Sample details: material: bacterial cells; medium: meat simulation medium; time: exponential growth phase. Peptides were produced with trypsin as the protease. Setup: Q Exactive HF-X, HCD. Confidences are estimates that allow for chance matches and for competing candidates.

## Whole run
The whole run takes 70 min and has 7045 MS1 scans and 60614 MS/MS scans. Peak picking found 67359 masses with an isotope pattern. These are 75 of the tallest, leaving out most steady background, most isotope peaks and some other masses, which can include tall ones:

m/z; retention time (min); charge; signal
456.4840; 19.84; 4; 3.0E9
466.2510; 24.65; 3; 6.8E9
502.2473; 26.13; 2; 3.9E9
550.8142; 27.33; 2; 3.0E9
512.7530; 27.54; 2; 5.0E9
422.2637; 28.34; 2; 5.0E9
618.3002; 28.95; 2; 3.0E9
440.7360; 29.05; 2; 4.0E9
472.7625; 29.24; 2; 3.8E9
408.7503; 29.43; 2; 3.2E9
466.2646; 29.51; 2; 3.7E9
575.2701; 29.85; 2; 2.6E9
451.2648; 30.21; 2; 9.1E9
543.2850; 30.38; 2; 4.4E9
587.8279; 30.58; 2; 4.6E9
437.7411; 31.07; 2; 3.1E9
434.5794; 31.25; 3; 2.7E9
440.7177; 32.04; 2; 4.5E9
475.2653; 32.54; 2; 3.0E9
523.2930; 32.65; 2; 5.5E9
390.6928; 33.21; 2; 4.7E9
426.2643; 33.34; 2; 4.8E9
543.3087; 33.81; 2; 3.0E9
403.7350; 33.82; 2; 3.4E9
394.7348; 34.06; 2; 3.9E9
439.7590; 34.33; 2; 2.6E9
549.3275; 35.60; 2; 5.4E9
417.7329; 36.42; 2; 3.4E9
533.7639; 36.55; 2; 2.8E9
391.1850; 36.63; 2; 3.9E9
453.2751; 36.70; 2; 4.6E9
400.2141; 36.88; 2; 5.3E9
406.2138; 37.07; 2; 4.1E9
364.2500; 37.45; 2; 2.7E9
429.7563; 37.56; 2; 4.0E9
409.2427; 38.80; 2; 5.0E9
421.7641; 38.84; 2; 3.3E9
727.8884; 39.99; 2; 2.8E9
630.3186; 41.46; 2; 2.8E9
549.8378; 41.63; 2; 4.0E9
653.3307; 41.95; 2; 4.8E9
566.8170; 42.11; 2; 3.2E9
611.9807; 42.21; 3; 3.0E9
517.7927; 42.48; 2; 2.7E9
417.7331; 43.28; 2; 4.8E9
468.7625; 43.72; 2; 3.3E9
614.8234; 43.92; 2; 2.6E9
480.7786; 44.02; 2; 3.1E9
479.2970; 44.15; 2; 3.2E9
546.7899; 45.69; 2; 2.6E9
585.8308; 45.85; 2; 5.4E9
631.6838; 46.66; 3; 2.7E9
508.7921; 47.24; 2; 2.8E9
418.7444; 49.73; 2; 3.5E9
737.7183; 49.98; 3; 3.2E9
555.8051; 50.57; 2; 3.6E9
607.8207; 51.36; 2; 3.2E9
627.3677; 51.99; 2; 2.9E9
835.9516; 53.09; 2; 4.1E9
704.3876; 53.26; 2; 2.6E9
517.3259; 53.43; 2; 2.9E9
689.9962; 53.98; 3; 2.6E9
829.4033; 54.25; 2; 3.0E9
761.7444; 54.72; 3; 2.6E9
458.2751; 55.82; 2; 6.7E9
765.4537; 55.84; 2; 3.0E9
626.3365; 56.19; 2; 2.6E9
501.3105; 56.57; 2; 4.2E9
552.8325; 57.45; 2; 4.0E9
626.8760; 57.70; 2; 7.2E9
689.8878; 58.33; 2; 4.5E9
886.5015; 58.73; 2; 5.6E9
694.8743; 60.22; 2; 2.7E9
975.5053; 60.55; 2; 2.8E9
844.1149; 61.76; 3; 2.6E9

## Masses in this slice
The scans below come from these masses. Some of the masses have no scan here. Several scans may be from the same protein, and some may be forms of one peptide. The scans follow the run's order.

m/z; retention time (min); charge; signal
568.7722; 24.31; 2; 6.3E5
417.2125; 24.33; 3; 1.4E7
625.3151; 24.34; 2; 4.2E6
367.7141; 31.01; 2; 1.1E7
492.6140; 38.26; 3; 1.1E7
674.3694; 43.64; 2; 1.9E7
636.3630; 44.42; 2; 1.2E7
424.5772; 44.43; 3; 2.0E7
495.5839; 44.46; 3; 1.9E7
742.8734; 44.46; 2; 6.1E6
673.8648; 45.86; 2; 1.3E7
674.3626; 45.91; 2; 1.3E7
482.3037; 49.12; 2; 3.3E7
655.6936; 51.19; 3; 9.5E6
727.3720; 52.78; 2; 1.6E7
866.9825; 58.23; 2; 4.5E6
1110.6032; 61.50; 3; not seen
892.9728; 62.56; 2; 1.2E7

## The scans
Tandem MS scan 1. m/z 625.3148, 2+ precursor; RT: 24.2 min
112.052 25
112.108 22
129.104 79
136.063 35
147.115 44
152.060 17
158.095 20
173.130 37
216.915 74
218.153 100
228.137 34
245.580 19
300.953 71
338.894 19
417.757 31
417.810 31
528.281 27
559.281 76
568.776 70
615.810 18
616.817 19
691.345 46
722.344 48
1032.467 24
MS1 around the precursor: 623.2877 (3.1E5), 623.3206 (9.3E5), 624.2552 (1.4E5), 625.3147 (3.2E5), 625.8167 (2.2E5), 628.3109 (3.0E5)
Call: INDGKYPEDAK, probability 90%
Protein: Trehalose operon repressor (treR, A0A9Q3XUJ2)
Fragment ions:
147.115,y1
218.153,y2
559.281,y5
722.344,y6
568.776,y10++
228.137,b2
528.281,b5
691.345,b6
1032.467,b9
129.104,y1-H2O

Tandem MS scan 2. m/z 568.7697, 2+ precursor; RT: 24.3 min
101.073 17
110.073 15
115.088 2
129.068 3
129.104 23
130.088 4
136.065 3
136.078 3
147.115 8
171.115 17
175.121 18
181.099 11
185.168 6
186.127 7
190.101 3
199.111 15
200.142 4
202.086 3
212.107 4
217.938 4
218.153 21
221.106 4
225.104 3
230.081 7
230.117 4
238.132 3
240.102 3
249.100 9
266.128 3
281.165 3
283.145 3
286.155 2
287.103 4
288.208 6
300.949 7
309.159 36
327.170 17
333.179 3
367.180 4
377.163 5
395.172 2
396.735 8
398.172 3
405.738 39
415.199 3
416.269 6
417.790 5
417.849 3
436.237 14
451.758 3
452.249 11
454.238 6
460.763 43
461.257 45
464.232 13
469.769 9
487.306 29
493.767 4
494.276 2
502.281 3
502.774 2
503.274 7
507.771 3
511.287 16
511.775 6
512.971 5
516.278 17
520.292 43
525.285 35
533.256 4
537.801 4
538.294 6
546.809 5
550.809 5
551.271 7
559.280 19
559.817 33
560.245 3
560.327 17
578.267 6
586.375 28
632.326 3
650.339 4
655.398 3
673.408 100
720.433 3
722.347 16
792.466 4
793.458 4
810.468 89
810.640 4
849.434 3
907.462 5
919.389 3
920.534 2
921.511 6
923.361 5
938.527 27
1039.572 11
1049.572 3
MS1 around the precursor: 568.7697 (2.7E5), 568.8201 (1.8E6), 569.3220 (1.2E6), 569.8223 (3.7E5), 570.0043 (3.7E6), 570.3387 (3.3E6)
Compared with scan 1, this peptide measures about 113.09 Da lighter. The two peak together, so the shorter may have broken off the longer in the ion source. Recurring here: scan 1's y1, y2, y5 and y6. Moved by the same mass: scan 1's b5 to 415.199 (b4 here), b6 to 578.267 (b5 here), b9 to 919.389 (b8 here).
Call: NDGKYPEDAK, probability 85%
Protein: Trehalose operon repressor (treR, A0A9Q3XUJ2)
Fragment ions:
147.115,y1
218.153,y2
333.179,y3
559.280,y5
722.347,y6
907.462,y8
454.238,y8++
230.081,b2
287.103,b3
415.199,b4
578.267,b5
919.389,b8
129.104,y1-H2O
130.088,y1-NH3
200.142,y2-H2O
398.172,b4-NH3
202.086,a2
136.078,immonium Y

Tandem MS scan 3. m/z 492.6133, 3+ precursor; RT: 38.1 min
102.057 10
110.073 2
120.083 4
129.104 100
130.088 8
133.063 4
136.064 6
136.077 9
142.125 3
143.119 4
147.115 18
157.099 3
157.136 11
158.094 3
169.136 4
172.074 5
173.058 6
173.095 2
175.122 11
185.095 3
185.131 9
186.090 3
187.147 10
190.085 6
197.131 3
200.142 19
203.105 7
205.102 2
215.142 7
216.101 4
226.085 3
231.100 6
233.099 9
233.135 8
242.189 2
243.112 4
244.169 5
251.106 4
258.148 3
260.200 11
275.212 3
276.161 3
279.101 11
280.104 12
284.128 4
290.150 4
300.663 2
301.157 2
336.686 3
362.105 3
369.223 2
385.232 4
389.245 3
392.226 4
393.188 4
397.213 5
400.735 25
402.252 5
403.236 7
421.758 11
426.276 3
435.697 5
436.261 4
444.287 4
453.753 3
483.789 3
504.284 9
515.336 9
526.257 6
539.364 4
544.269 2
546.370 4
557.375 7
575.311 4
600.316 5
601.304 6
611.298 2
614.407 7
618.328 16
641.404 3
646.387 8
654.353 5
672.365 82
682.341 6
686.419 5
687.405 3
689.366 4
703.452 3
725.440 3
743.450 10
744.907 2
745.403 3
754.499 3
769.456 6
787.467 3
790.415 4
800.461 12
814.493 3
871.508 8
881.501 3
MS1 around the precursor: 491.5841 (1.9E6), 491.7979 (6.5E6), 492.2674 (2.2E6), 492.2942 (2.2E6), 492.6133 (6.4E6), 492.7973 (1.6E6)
Call: KTITIETANTLDR, probability 90%
Protein: Trehalose operon repressor (treR, A0A9Q3XUJ2)
Fragment ions:
175.122,y1
290.150,y2
403.236,y3
504.284,y4
618.328,y5
689.366,y6
790.415,y7
444.287,b4
557.375,b5
686.419,b6
787.467,b7
158.094,y1-NH3
600.316,y5-H2O
601.304,y5-NH3
300.663,y5-H2O++
301.157,y5-NH3++
426.276,b4-H2O
539.364,b5-H2O
769.456,b7-H2O
385.232,b7-H2O++
102.057,immonium E

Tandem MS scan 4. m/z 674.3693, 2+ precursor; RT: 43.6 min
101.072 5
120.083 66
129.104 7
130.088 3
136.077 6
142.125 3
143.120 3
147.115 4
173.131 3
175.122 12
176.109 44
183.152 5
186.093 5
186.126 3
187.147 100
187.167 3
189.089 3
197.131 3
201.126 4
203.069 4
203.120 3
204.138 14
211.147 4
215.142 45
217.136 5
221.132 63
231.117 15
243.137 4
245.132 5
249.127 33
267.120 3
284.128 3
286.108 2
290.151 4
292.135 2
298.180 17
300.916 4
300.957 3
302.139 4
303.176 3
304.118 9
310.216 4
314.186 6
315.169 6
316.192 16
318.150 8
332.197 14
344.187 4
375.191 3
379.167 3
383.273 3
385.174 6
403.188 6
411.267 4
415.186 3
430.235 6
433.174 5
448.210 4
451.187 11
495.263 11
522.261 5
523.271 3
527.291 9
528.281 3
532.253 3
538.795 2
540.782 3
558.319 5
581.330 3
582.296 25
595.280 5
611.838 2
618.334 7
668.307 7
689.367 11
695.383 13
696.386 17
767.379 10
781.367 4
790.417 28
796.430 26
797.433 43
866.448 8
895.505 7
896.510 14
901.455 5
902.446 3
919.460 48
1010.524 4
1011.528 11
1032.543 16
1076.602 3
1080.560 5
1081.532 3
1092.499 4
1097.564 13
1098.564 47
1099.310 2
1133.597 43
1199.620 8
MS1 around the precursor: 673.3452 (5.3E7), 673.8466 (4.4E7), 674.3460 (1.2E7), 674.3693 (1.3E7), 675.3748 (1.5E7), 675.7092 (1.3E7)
Against scan 3, the neutral mass is about 128.09 Da lighter. Recurring here: that scan's y1, y2, y5, y6 and y7. Shifted by that mass: scan 3's b4 to 316.192 (b3 here), b6 to 558.319 (b5 here).
Call: TITIETANTLDR, probability 99%
Protein: Trehalose operon repressor (treR, A0A9Q3XUJ2)
Fragment ions:
175.122,y1
290.151,y2
618.334,y5
689.367,y6
790.417,y7
919.460,y8
1032.543,y9
1133.597,y10
215.142,b2
316.192,b3
558.319,b5
901.455,y8-H2O
197.131,b2-H2O
298.180,b3-H2O
411.267,b4-H2O
187.147,a2
284.128,internal ETA-H2O
302.139,internal ETA
344.187,internal TIE
Further peaks fit a co-eluting peptide: FTSDVTLSYQGK, charge 2, m/z 673.34; its peaks: y1 147.115, y2 204.138, b2 249.127, y3 332.197, b4 451.187, y4 495.263, y5 582.296, y6 695.383, y7 796.430, y8 895.505, y9 1010.524, y10 1097.564

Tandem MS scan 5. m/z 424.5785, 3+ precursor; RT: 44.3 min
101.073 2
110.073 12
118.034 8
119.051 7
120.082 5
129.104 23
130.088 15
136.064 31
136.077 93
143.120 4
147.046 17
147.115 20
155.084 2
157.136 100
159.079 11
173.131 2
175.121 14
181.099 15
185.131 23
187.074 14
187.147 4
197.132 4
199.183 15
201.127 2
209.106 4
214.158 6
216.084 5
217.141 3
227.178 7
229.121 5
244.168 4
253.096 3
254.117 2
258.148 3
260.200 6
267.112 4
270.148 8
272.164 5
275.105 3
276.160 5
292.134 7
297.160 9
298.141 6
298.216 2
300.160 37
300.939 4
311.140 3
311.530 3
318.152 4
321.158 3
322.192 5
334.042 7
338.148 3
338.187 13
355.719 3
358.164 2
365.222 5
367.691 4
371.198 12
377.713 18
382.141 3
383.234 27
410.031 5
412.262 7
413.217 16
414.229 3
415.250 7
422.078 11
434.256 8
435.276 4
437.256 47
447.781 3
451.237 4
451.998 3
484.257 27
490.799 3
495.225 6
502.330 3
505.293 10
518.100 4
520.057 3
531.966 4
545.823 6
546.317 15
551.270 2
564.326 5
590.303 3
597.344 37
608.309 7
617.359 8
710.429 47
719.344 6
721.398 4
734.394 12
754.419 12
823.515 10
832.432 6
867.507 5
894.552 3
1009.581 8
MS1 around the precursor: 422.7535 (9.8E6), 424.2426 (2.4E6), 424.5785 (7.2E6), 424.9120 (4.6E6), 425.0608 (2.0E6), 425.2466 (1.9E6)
Call: YQIIHDELLK, probability 99%
Protein: Trehalose operon repressor (treR, A0A9Q3XUJ2)
Fragment ions:
147.115,y1
260.200,y2
187.147,y3++
502.330,y4
617.359,y5
754.419,y6
377.713,y6++
867.507,y7
434.256,y7++
490.799,y8++
292.134,b2
129.104,y1-H2O
130.088,y1-NH3
545.823,y9-H2O++
546.317,y9-NH3++
275.105,b2-NH3
358.164,internal DEL
382.141,internal HDE
495.225,internal IHDE
101.073,immonium Q
110.073,immonium H
136.077,immonium Y

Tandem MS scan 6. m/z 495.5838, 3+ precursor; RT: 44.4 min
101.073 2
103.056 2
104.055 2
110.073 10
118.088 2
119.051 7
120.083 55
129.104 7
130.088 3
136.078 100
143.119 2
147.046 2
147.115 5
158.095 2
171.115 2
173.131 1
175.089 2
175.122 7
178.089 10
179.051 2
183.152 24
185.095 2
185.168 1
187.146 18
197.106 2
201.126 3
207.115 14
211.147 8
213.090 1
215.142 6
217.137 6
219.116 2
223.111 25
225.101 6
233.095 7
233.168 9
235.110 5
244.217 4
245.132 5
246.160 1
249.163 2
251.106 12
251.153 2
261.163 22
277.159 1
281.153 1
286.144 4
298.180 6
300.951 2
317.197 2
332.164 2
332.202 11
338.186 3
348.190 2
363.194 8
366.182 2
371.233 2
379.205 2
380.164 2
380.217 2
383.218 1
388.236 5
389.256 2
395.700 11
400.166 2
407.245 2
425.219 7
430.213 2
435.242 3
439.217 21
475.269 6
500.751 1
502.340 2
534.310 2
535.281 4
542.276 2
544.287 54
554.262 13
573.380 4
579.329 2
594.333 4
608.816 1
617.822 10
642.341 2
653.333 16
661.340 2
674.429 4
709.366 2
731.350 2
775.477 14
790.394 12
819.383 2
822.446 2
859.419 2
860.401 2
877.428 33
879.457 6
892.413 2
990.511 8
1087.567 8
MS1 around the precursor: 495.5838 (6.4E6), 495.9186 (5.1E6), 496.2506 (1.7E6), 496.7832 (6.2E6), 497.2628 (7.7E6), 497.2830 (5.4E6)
Call: YSFPISHVESYR, probability 99%
Protein: Trehalose operon repressor (treR, A0A9Q3XUJ2)
Fragment ions:
175.122,y1
338.186,y2
425.219,y3
554.262,y4
653.333,y5
790.394,y6
395.700,y6++
877.428,y7
439.217,y7++
990.511,y8
1087.567,y9
544.287,y9++
363.194,y9+++
617.822,y10++
661.340,y11++
251.106,b2
158.095,y1-NH3
859.419,y7-H2O
860.401,y7-NH3
430.213,y7-H2O++
535.281,y9-H2O++
608.816,y10-H2O++
233.095,b2-H2O
380.164,b3-H2O
223.111,a2
173.131,internal IS-CO
183.152,internal PI-CO
197.106,internal SH-CO
201.126,internal IS
207.115,internal SF-CO
211.147,internal PI
217.137,internal FP-CO
225.101,internal SH
235.110,internal SF
245.132,internal FP
298.180,internal PIS
332.164,internal SFP
366.182,internal HVE
435.242,internal PISH
534.310,internal PISHV
110.073,immonium H
120.083,immonium F
136.078,immonium Y
Further peaks fit a co-eluting peptide: TLTTALITR, charge 2, m/z 495.31; its peaks: b2 215.142, y3 389.256, y4 502.340, y5 573.380, y6 674.429, y7 775.477

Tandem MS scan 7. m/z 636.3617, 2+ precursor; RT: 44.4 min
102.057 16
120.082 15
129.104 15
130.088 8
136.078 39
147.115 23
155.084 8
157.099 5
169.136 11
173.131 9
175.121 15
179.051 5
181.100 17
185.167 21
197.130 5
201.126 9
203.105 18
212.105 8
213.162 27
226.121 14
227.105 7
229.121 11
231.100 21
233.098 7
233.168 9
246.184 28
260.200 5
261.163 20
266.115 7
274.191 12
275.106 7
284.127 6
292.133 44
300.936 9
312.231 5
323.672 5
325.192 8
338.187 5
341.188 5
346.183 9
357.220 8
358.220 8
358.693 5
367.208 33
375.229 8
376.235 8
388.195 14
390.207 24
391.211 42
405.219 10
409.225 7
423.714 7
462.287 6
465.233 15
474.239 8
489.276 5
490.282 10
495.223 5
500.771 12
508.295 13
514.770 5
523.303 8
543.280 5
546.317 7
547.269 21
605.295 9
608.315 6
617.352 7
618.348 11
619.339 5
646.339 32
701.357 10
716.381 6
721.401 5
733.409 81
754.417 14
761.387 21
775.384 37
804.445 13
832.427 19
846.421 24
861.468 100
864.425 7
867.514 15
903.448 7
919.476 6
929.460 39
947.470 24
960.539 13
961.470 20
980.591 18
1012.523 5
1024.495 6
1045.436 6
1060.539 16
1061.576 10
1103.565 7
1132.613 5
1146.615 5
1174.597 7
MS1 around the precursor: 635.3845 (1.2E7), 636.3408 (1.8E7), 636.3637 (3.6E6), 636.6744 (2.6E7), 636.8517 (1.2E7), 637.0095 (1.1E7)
The same neutral mass as scan 5, at another charge and at about the same time. The peaks in common include that scan's b2, y1, y2, y5 and y6.
Call: YQIIHDELLK, probability 90%
Protein: Trehalose operon repressor (treR, A0A9Q3XUJ2)
Fragment ions:
147.115,y1
260.200,y2
617.352,y5
754.417,y6
980.591,y8
292.133,b2
405.219,b3
1012.523,b8
129.104,y1-H2O
130.088,y1-NH3
546.317,y9-NH3++
275.106,b2-NH3
388.195,b3-NH3
102.057,immonium E
136.078,immonium Y
Further peaks fit a co-eluting peptide: REFNVEATVGAPQVAYR, charge 3, m/z 636.34; its peaks: y1 175.121, y2 338.187, y3 409.225, y4 508.295, b4 547.269, b5 646.339, y6 733.409, b6 775.384, y7 804.445, b7 846.421, y8 861.468, b8 947.470, y9 960.539, b10 1103.565, b11 1174.597

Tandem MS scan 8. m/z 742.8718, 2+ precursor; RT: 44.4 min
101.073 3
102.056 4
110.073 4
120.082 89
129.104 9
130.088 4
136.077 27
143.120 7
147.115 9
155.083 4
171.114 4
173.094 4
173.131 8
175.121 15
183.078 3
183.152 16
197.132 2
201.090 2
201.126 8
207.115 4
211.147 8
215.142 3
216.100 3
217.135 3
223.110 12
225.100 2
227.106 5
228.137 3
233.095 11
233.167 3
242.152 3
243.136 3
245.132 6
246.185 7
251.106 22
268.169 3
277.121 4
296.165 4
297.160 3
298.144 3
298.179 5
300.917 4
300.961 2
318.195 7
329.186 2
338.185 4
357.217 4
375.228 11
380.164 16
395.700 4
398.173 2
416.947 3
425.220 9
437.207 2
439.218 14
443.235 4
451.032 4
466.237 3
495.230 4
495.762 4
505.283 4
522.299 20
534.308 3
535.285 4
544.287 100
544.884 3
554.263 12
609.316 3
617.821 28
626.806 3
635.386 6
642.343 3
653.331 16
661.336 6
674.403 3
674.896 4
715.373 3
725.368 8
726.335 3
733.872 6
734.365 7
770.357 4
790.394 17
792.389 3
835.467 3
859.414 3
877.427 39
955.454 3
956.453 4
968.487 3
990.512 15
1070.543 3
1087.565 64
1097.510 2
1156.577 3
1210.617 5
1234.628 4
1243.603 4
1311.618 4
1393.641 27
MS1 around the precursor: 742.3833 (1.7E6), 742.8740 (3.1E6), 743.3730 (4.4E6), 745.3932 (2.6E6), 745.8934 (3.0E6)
Same neutral mass as scan 6, at another charge and at about the same time. Recurring here: that scan's y6++, y7, y7++, y8, y9, y9++, y10++ and y11++.
Call: YSFPISHVESYR, probability 99%
Protein: Trehalose operon repressor (treR, A0A9Q3XUJ2)
Fragment ions:
175.121,y1
338.185,y2
425.220,y3
554.263,y4
653.331,y5
790.394,y6
395.700,y6++
877.427,y7
439.218,y7++
990.512,y8
495.762,y8++
1087.565,y9
544.287,y9++
1234.628,y10
617.821,y10++
661.336,y11++
251.106,b2
398.173,b3
495.230,b4
859.414,y7-H2O
1070.543,y9-NH3
535.285,y9-H2O++
233.095,b2-H2O
380.164,b3-H2O
223.110,a2
733.872,precursor-H2O++
173.131,internal IS-CO
183.152,internal PI-CO
201.126,internal IS
211.147,internal PI
217.135,internal FP-CO
225.100,internal SH
245.132,internal FP
298.179,internal PIS
534.308,internal PISHV
102.056,immonium E
110.073,immonium H
120.082,immonium F
136.077,immonium Y

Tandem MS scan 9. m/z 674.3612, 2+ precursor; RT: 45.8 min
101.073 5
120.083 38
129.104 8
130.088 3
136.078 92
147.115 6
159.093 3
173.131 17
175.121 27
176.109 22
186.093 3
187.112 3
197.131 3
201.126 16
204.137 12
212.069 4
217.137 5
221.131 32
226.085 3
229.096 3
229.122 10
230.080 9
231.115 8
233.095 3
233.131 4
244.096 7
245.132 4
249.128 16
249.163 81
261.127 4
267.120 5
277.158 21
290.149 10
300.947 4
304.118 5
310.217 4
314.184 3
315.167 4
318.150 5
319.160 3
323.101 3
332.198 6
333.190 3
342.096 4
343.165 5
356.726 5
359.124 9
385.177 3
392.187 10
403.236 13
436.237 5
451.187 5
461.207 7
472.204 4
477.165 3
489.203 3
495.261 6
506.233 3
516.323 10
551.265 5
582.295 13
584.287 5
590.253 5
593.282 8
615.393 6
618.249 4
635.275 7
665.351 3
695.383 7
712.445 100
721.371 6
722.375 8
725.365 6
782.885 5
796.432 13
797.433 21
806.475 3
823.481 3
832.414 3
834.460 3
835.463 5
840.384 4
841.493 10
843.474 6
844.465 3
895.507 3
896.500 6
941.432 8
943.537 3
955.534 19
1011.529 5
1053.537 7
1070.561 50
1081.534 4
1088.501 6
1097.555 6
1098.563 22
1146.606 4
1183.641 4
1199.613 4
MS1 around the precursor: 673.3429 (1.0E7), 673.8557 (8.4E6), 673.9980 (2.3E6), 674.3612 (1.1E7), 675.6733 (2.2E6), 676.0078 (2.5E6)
Call: YLDNEPVIIDR as its M+1 isotope, probability 99%
Protein: Trehalose operon repressor (treR, A0A9Q3XUJ2)
Fragment ions:
175.121,y1
290.149,y2
403.236,y3
516.323,y4
615.393,y5
712.445,y6
356.726,y6++
841.493,y7
955.534,y8
1070.561,y9
1183.641,y10
277.158,b2
392.187,b3
506.233,b4
635.275,b5
823.481,y7-H2O
1053.537,y9-NH3
489.203,b4-NH3
618.249,b5-NH3
249.163,a2
665.351,precursor-NH3++
197.131,internal PV
201.126,internal LD-CO
226.085,internal NE-H2O
229.122,internal LD
230.080,internal DN
244.096,internal NE
310.217,internal PVI
343.165,internal LDN
359.124,internal DNE
136.078,immonium Y

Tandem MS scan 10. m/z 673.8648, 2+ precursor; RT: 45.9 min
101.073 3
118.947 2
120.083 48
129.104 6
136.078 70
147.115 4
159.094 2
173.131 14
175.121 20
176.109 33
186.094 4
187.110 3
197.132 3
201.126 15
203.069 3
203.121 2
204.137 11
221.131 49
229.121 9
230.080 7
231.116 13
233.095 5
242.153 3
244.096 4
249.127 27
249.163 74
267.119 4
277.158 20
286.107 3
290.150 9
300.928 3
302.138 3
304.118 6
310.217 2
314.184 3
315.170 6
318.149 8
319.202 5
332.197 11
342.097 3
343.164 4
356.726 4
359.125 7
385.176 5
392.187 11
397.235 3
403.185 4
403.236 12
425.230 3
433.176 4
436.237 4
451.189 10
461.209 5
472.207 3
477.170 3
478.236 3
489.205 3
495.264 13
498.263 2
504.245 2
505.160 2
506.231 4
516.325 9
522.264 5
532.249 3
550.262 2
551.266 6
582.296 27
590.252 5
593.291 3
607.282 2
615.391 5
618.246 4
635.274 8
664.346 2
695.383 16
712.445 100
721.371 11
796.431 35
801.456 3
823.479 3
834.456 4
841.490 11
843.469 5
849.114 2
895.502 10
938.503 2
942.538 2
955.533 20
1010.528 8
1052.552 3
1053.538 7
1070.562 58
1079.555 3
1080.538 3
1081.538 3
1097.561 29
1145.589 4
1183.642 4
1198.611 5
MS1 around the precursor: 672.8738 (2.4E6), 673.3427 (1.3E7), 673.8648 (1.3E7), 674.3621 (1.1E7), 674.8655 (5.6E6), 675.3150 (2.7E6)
Call: YLDNEPVIIDR, probability 90%
Protein: Trehalose operon repressor (treR, A0A9Q3XUJ2)
Fragment ions:
175.121,y1
290.150,y2
403.236,y3
516.325,y4
615.391,y5
712.445,y6
356.726,y6++
841.490,y7
955.533,y8
1070.562,y9
1183.642,y10
277.158,b2
392.187,b3
506.231,b4
635.274,b5
823.479,y7-H2O
938.503,y8-NH3
1052.552,y9-H2O
1053.538,y9-NH3
489.205,b4-NH3
618.246,b5-NH3
249.163,a2
478.236,a4
607.282,a5
197.132,internal PV
201.126,internal LD-CO
229.121,internal LD
230.080,internal DN
244.096,internal NE
310.217,internal PVI
343.164,internal LDN
359.125,internal DNE
472.207,internal LDNE
136.078,immonium Y
Further peaks fit a co-eluting peptide: FTSDVTLSYQGK, charge 2, m/z 673.34; its peaks: y1 147.115, y2 204.137, b2 249.127, y3 332.197, b4 451.189, y4 495.264, b5 550.262, y5 582.296, y6 695.383, y7 796.431, y8 895.502, y9 1010.528, y10 1097.561, y11 1198.611

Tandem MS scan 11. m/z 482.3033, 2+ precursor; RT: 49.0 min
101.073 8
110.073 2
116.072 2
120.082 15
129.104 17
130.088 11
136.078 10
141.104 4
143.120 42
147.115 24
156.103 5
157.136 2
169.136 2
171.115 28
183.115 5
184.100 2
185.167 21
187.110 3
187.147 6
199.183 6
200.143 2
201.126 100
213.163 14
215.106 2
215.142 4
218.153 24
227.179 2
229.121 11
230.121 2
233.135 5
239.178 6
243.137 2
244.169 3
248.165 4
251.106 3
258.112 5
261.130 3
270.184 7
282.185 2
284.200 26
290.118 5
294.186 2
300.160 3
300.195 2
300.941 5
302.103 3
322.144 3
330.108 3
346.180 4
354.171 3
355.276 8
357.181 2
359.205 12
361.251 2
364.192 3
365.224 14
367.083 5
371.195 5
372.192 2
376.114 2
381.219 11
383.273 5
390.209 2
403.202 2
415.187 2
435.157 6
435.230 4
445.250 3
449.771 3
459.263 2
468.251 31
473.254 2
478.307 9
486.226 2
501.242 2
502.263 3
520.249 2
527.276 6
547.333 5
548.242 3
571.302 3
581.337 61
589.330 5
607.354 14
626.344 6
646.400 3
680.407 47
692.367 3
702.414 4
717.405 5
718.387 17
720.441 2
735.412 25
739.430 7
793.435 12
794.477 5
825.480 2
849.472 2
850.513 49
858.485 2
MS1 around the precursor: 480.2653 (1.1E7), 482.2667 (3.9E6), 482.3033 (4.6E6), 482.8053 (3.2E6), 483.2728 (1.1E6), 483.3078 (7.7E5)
Call: LGLVISYAK, probability 99%
Protein: Trehalose operon repressor (treR, A0A9Q3XUJ2)
Fragment ions:
147.115,y1
218.153,y2
381.219,y3
468.251,y4
581.337,y5
680.407,y6
850.513,y8
171.115,b2
284.200,b3
383.273,b4
129.104,y1-H2O
130.088,y1-NH3
200.143,y2-H2O
201.126,y2-NH3
364.192,y3-NH3
143.120,a2
355.276,a4
185.167,internal LV-CO
213.163,internal LV
251.106,internal SY
270.184,internal GLV
282.185,internal VIS-H2O
300.195,internal VIS
322.144,internal SYA
435.230,internal ISYA
136.078,immonium Y
Further peaks fit a co-eluting peptide: DIQEIFAK, charge 2, m/z 482.27; its peaks: b2 229.121, b3 357.181, y3 365.224, y4 478.307, b4 486.226, y5 607.354, y6 735.412

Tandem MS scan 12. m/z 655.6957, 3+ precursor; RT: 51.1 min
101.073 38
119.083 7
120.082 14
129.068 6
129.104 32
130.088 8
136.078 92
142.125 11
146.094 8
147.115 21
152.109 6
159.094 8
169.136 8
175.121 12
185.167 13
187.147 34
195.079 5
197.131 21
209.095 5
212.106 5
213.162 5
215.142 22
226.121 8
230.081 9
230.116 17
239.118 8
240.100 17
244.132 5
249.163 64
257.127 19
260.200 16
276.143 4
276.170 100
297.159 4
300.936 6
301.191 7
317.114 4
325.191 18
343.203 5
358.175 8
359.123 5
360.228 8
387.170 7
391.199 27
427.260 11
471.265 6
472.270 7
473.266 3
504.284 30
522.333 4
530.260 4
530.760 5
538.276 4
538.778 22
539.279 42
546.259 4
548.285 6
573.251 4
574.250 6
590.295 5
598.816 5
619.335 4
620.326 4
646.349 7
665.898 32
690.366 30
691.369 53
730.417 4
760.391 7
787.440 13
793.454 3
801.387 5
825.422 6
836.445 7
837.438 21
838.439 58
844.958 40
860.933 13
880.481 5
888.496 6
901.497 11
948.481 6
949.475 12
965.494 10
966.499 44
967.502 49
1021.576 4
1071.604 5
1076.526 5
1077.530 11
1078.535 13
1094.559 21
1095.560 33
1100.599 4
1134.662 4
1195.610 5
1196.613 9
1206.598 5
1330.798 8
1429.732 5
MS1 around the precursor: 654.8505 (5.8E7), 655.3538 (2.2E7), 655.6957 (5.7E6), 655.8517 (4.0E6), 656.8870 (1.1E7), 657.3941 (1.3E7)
Relative to scan 10, the neutral mass is about 618.35 Da heavier. Shifted by that mass, divided by the ion's charge: scan 10's y1 to 793.454 (y6 here), y3 to 1021.576 (y8 here), y4 to 1134.662 (y9 here), y6 to 1330.798 (y11 here), y6++ to 665.898 (y11++ here).
Call: YLDNEPVIIDRDYVLK, probability 90%
Protein: Trehalose operon repressor (treR, A0A9Q3XUJ2)
Fragment ions:
147.115,y1
260.200,y2
522.333,y4
793.454,y6
1021.576,y8
1134.662,y9
1330.798,y11
665.898,y11++
730.417,y12++
787.440,y13++
844.958,y14++
901.497,y15++
129.104,y1-H2O
130.088,y1-NH3
620.326,y5-NH3
836.445,y14-NH3++
249.163,a2
359.123,internal DNE
136.078,immonium Y
Further peaks fit a co-eluting peptide: LTQQFWLDTR, charge 2, m/z 654.35; its peaks: y1 175.121, b2 215.142, y2 276.170, b3 343.203, y3 391.199, y4 504.284, y5 690.366, y6 837.438, y7 965.494

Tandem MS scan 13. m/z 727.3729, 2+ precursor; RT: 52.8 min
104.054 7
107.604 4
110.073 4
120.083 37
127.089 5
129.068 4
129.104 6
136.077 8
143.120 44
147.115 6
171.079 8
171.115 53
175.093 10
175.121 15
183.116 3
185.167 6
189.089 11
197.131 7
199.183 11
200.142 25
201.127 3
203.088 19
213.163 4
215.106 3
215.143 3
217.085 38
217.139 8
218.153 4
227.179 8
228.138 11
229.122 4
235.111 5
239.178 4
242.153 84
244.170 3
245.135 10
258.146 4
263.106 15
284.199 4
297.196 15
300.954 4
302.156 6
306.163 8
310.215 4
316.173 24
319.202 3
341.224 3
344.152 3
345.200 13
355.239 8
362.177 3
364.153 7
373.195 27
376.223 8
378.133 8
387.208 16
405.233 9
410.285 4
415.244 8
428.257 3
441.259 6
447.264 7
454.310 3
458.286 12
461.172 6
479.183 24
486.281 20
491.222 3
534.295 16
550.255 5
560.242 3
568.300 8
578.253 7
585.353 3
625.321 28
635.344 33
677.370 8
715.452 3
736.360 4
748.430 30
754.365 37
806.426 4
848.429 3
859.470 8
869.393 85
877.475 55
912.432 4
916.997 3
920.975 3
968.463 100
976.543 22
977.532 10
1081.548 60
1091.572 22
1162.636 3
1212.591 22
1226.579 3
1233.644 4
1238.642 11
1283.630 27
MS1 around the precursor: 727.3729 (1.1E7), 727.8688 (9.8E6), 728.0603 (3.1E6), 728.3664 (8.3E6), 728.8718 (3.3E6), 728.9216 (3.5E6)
Call: AVAMLVDEGYVMR, probability 99%
Protein: Trehalose operon repressor (treR, A0A9Q3XUJ2)
Fragment ions:
175.121,y1
306.163,y2
405.233,y3
568.300,y4
625.321,y5
754.365,y6
869.393,y7
968.463,y8
1081.548,y9
1212.591,y10
1283.630,y11
171.115,b2
242.153,b3
373.195,b4
486.281,b5
585.353,b6
736.360,y6-H2O
143.120,a2
345.200,a4
458.286,a5
175.093,internal AM-CO
185.167,internal LV-CO
203.088,internal AM
213.163,internal LV
215.106,internal VD
217.139,internal ML-CO
245.135,internal ML
302.156,internal VAM
316.173,internal AML
344.152,internal VDE
415.244,internal VAML
104.054,immonium M
136.077,immonium Y
Further peaks fit a co-eluting peptide: TDFDVELTSAGTAK, charge 2, m/z 727.86; its peaks: y1 147.115, b2 217.085, y2 218.153, y3 319.202, b3 364.153, y4 376.223, y5 447.264, b4 479.183, y6 534.295, b5 578.253, y7 635.344, y8 748.430, y9 877.475, y10 976.543, y11 1091.572, y12 1238.642

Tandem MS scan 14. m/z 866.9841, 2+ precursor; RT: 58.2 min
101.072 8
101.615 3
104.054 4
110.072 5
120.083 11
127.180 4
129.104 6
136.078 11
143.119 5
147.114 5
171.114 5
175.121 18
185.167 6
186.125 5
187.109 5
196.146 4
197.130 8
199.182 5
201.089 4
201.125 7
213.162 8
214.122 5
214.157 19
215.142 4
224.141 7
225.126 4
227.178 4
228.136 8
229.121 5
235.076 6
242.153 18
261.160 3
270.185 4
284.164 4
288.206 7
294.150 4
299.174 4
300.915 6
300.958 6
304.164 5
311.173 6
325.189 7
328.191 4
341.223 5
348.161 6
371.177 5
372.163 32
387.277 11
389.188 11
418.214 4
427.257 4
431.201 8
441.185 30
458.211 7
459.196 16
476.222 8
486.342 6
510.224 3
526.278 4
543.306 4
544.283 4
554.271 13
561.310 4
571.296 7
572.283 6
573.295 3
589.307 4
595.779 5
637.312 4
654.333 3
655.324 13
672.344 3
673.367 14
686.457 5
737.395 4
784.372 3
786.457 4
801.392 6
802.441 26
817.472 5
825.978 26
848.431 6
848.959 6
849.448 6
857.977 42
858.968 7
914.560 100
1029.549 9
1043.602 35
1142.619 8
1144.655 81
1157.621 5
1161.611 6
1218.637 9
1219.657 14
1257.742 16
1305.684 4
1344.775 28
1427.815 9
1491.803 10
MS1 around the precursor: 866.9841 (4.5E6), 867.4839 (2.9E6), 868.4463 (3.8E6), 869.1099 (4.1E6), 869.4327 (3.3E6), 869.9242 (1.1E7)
Call: QLM[+15.9949]SLTEPMSIVVIR, probability 99%
Protein: Trehalose operon repressor (treR, A0A9Q3XUJ2)
Fragment ions:
175.121,y1
288.206,y2
387.277,y3
486.342,y4
686.457,y6
914.560,y8
1043.602,y9
1144.655,y10
1257.742,y11
1344.775,y12
1491.803,y13
242.153,b2
389.188,b3
476.222,b4
589.307,b5
1427.815,y13-CH4SO
737.395,y13-H2O++
224.141,b2-H2O
225.126,b2-NH3
325.189,b3-CH4SO
371.177,b3-H2O
372.163,b3-NH3
458.211,b4-H2O
459.196,b4-NH3
571.296,b5-H2O
572.283,b5-NH3
672.344,b6-H2O
801.392,b7-H2O
101.072,a1
214.157,a2
561.310,a5
857.977,precursor-H2O++
185.167,internal IV-CO
197.130,internal LT-H2O
201.125,internal SL
213.162,internal IV
215.142,internal LT
235.076,internal M[+15.9949]S
348.161,internal LM[+15.9949]S
104.054,immonium M
Further peaks fit a co-eluting peptide: GIVSAYLDQIGVENVR, charge 2, m/z 866.98; its peaks: b2 171.114, b3 270.185, y6 673.367, y7 786.457, y9 1029.549

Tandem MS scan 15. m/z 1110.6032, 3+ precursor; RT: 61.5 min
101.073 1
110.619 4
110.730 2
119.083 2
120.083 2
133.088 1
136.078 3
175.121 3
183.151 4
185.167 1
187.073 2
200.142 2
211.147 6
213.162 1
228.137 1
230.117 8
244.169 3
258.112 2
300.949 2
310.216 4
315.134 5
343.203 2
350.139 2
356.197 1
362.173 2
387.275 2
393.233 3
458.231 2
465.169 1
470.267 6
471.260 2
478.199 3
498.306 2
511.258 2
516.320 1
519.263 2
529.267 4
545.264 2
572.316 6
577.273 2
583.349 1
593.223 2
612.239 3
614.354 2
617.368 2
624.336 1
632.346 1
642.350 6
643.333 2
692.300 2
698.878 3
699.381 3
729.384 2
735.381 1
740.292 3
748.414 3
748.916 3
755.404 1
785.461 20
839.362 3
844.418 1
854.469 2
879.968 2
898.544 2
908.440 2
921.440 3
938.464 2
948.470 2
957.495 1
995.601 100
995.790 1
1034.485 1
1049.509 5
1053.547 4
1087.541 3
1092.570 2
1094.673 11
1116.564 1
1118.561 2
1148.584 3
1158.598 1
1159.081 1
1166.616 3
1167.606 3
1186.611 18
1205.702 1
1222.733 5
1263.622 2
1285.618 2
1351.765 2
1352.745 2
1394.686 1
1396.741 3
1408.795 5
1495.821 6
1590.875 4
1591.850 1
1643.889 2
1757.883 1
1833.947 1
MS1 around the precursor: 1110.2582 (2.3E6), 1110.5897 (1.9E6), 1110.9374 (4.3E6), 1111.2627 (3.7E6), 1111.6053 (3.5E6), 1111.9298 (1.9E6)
Call: TQLDAISDKDVPLVFDYGEQVPLPATEIVR as its M+1 isotope, probability 99%
Protein: Trehalose operon repressor (treR, A0A9Q3XUJ2)
Fragment ions:
175.121,y1
387.275,y3
516.320,y4
617.368,y5
785.461,y7
393.233,y7++
898.544,y8
995.601,y9
498.306,y9++
1094.673,y10
1222.733,y11
1351.765,y12
1408.795,y13
1833.947,y16
230.117,b2
343.203,b3
458.231,b4
529.267,b5
642.350,b6
729.384,b7
844.418,b8
1087.541,b10
1186.611,b11
1396.741,b13
698.878,b13++
1495.821,b14
748.414,b14++
1167.606,b21++
1205.702,y11-NH3
511.258,b5-H2O
624.336,b6-H2O
1158.598,b21-H2O++
1159.081,b21-NH3++
614.354,a6
183.151,internal PL-CO
185.167,internal LV-CO
187.073,internal DA
200.142,internal QV-CO
211.147,internal PL
213.162,internal LV
228.137,internal QV
258.112,internal EQ
310.216,internal VPL
315.134,internal GEQ
350.139,internal YGE
362.173,internal VFD
465.169,internal DYGE
478.199,internal YGEQ
572.316,internal PLVFD
735.381,internal PLVFDY
101.073,immonium Q
120.083,immonium F
136.078,immonium Y
699.381,b13++ 13C
748.916,b14++ 13C

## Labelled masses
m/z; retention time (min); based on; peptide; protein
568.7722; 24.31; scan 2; NDGKYPEDAK; treR
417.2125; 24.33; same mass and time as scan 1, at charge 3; INDGKYPEDAK; treR
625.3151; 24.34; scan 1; INDGKYPEDAK; treR
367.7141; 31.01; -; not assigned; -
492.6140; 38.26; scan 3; KTITIETANTLDR; treR
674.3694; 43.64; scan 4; TITIETANTLDR; treR
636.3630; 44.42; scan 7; YQIIHDELLK; treR
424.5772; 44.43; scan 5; YQIIHDELLK; treR
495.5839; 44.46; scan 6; YSFPISHVESYR; treR
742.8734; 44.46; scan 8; YSFPISHVESYR; treR
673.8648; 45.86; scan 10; YLDNEPVIIDR; treR
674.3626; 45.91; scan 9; YLDNEPVIIDR as its M+1 isotope; treR
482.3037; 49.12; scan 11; LGLVISYAK; treR
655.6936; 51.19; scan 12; YLDNEPVIIDRDYVLK; treR
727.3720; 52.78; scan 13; AVAMLVDEGYVMR; treR
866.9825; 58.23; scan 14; QLM[+15.9949]SLTEPMSIVVIR; treR
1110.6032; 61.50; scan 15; TQLDAISDKDVPLVFDYGEQVPLPATEIVR as its M+1 isotope; treR
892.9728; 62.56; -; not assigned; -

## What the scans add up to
- Scans 1, 2, 3, 4, 5, 6, 7, 8, 9, 10, 11, 12, 13, 14 and 15: 12 peptides of Trehalose operon repressor (treR, A0A9Q3XUJ2). These scans cover residues 4-13, 15-25, 46-58, 72-83, 95-124, 127-142 and 165-201 of its 233 residues.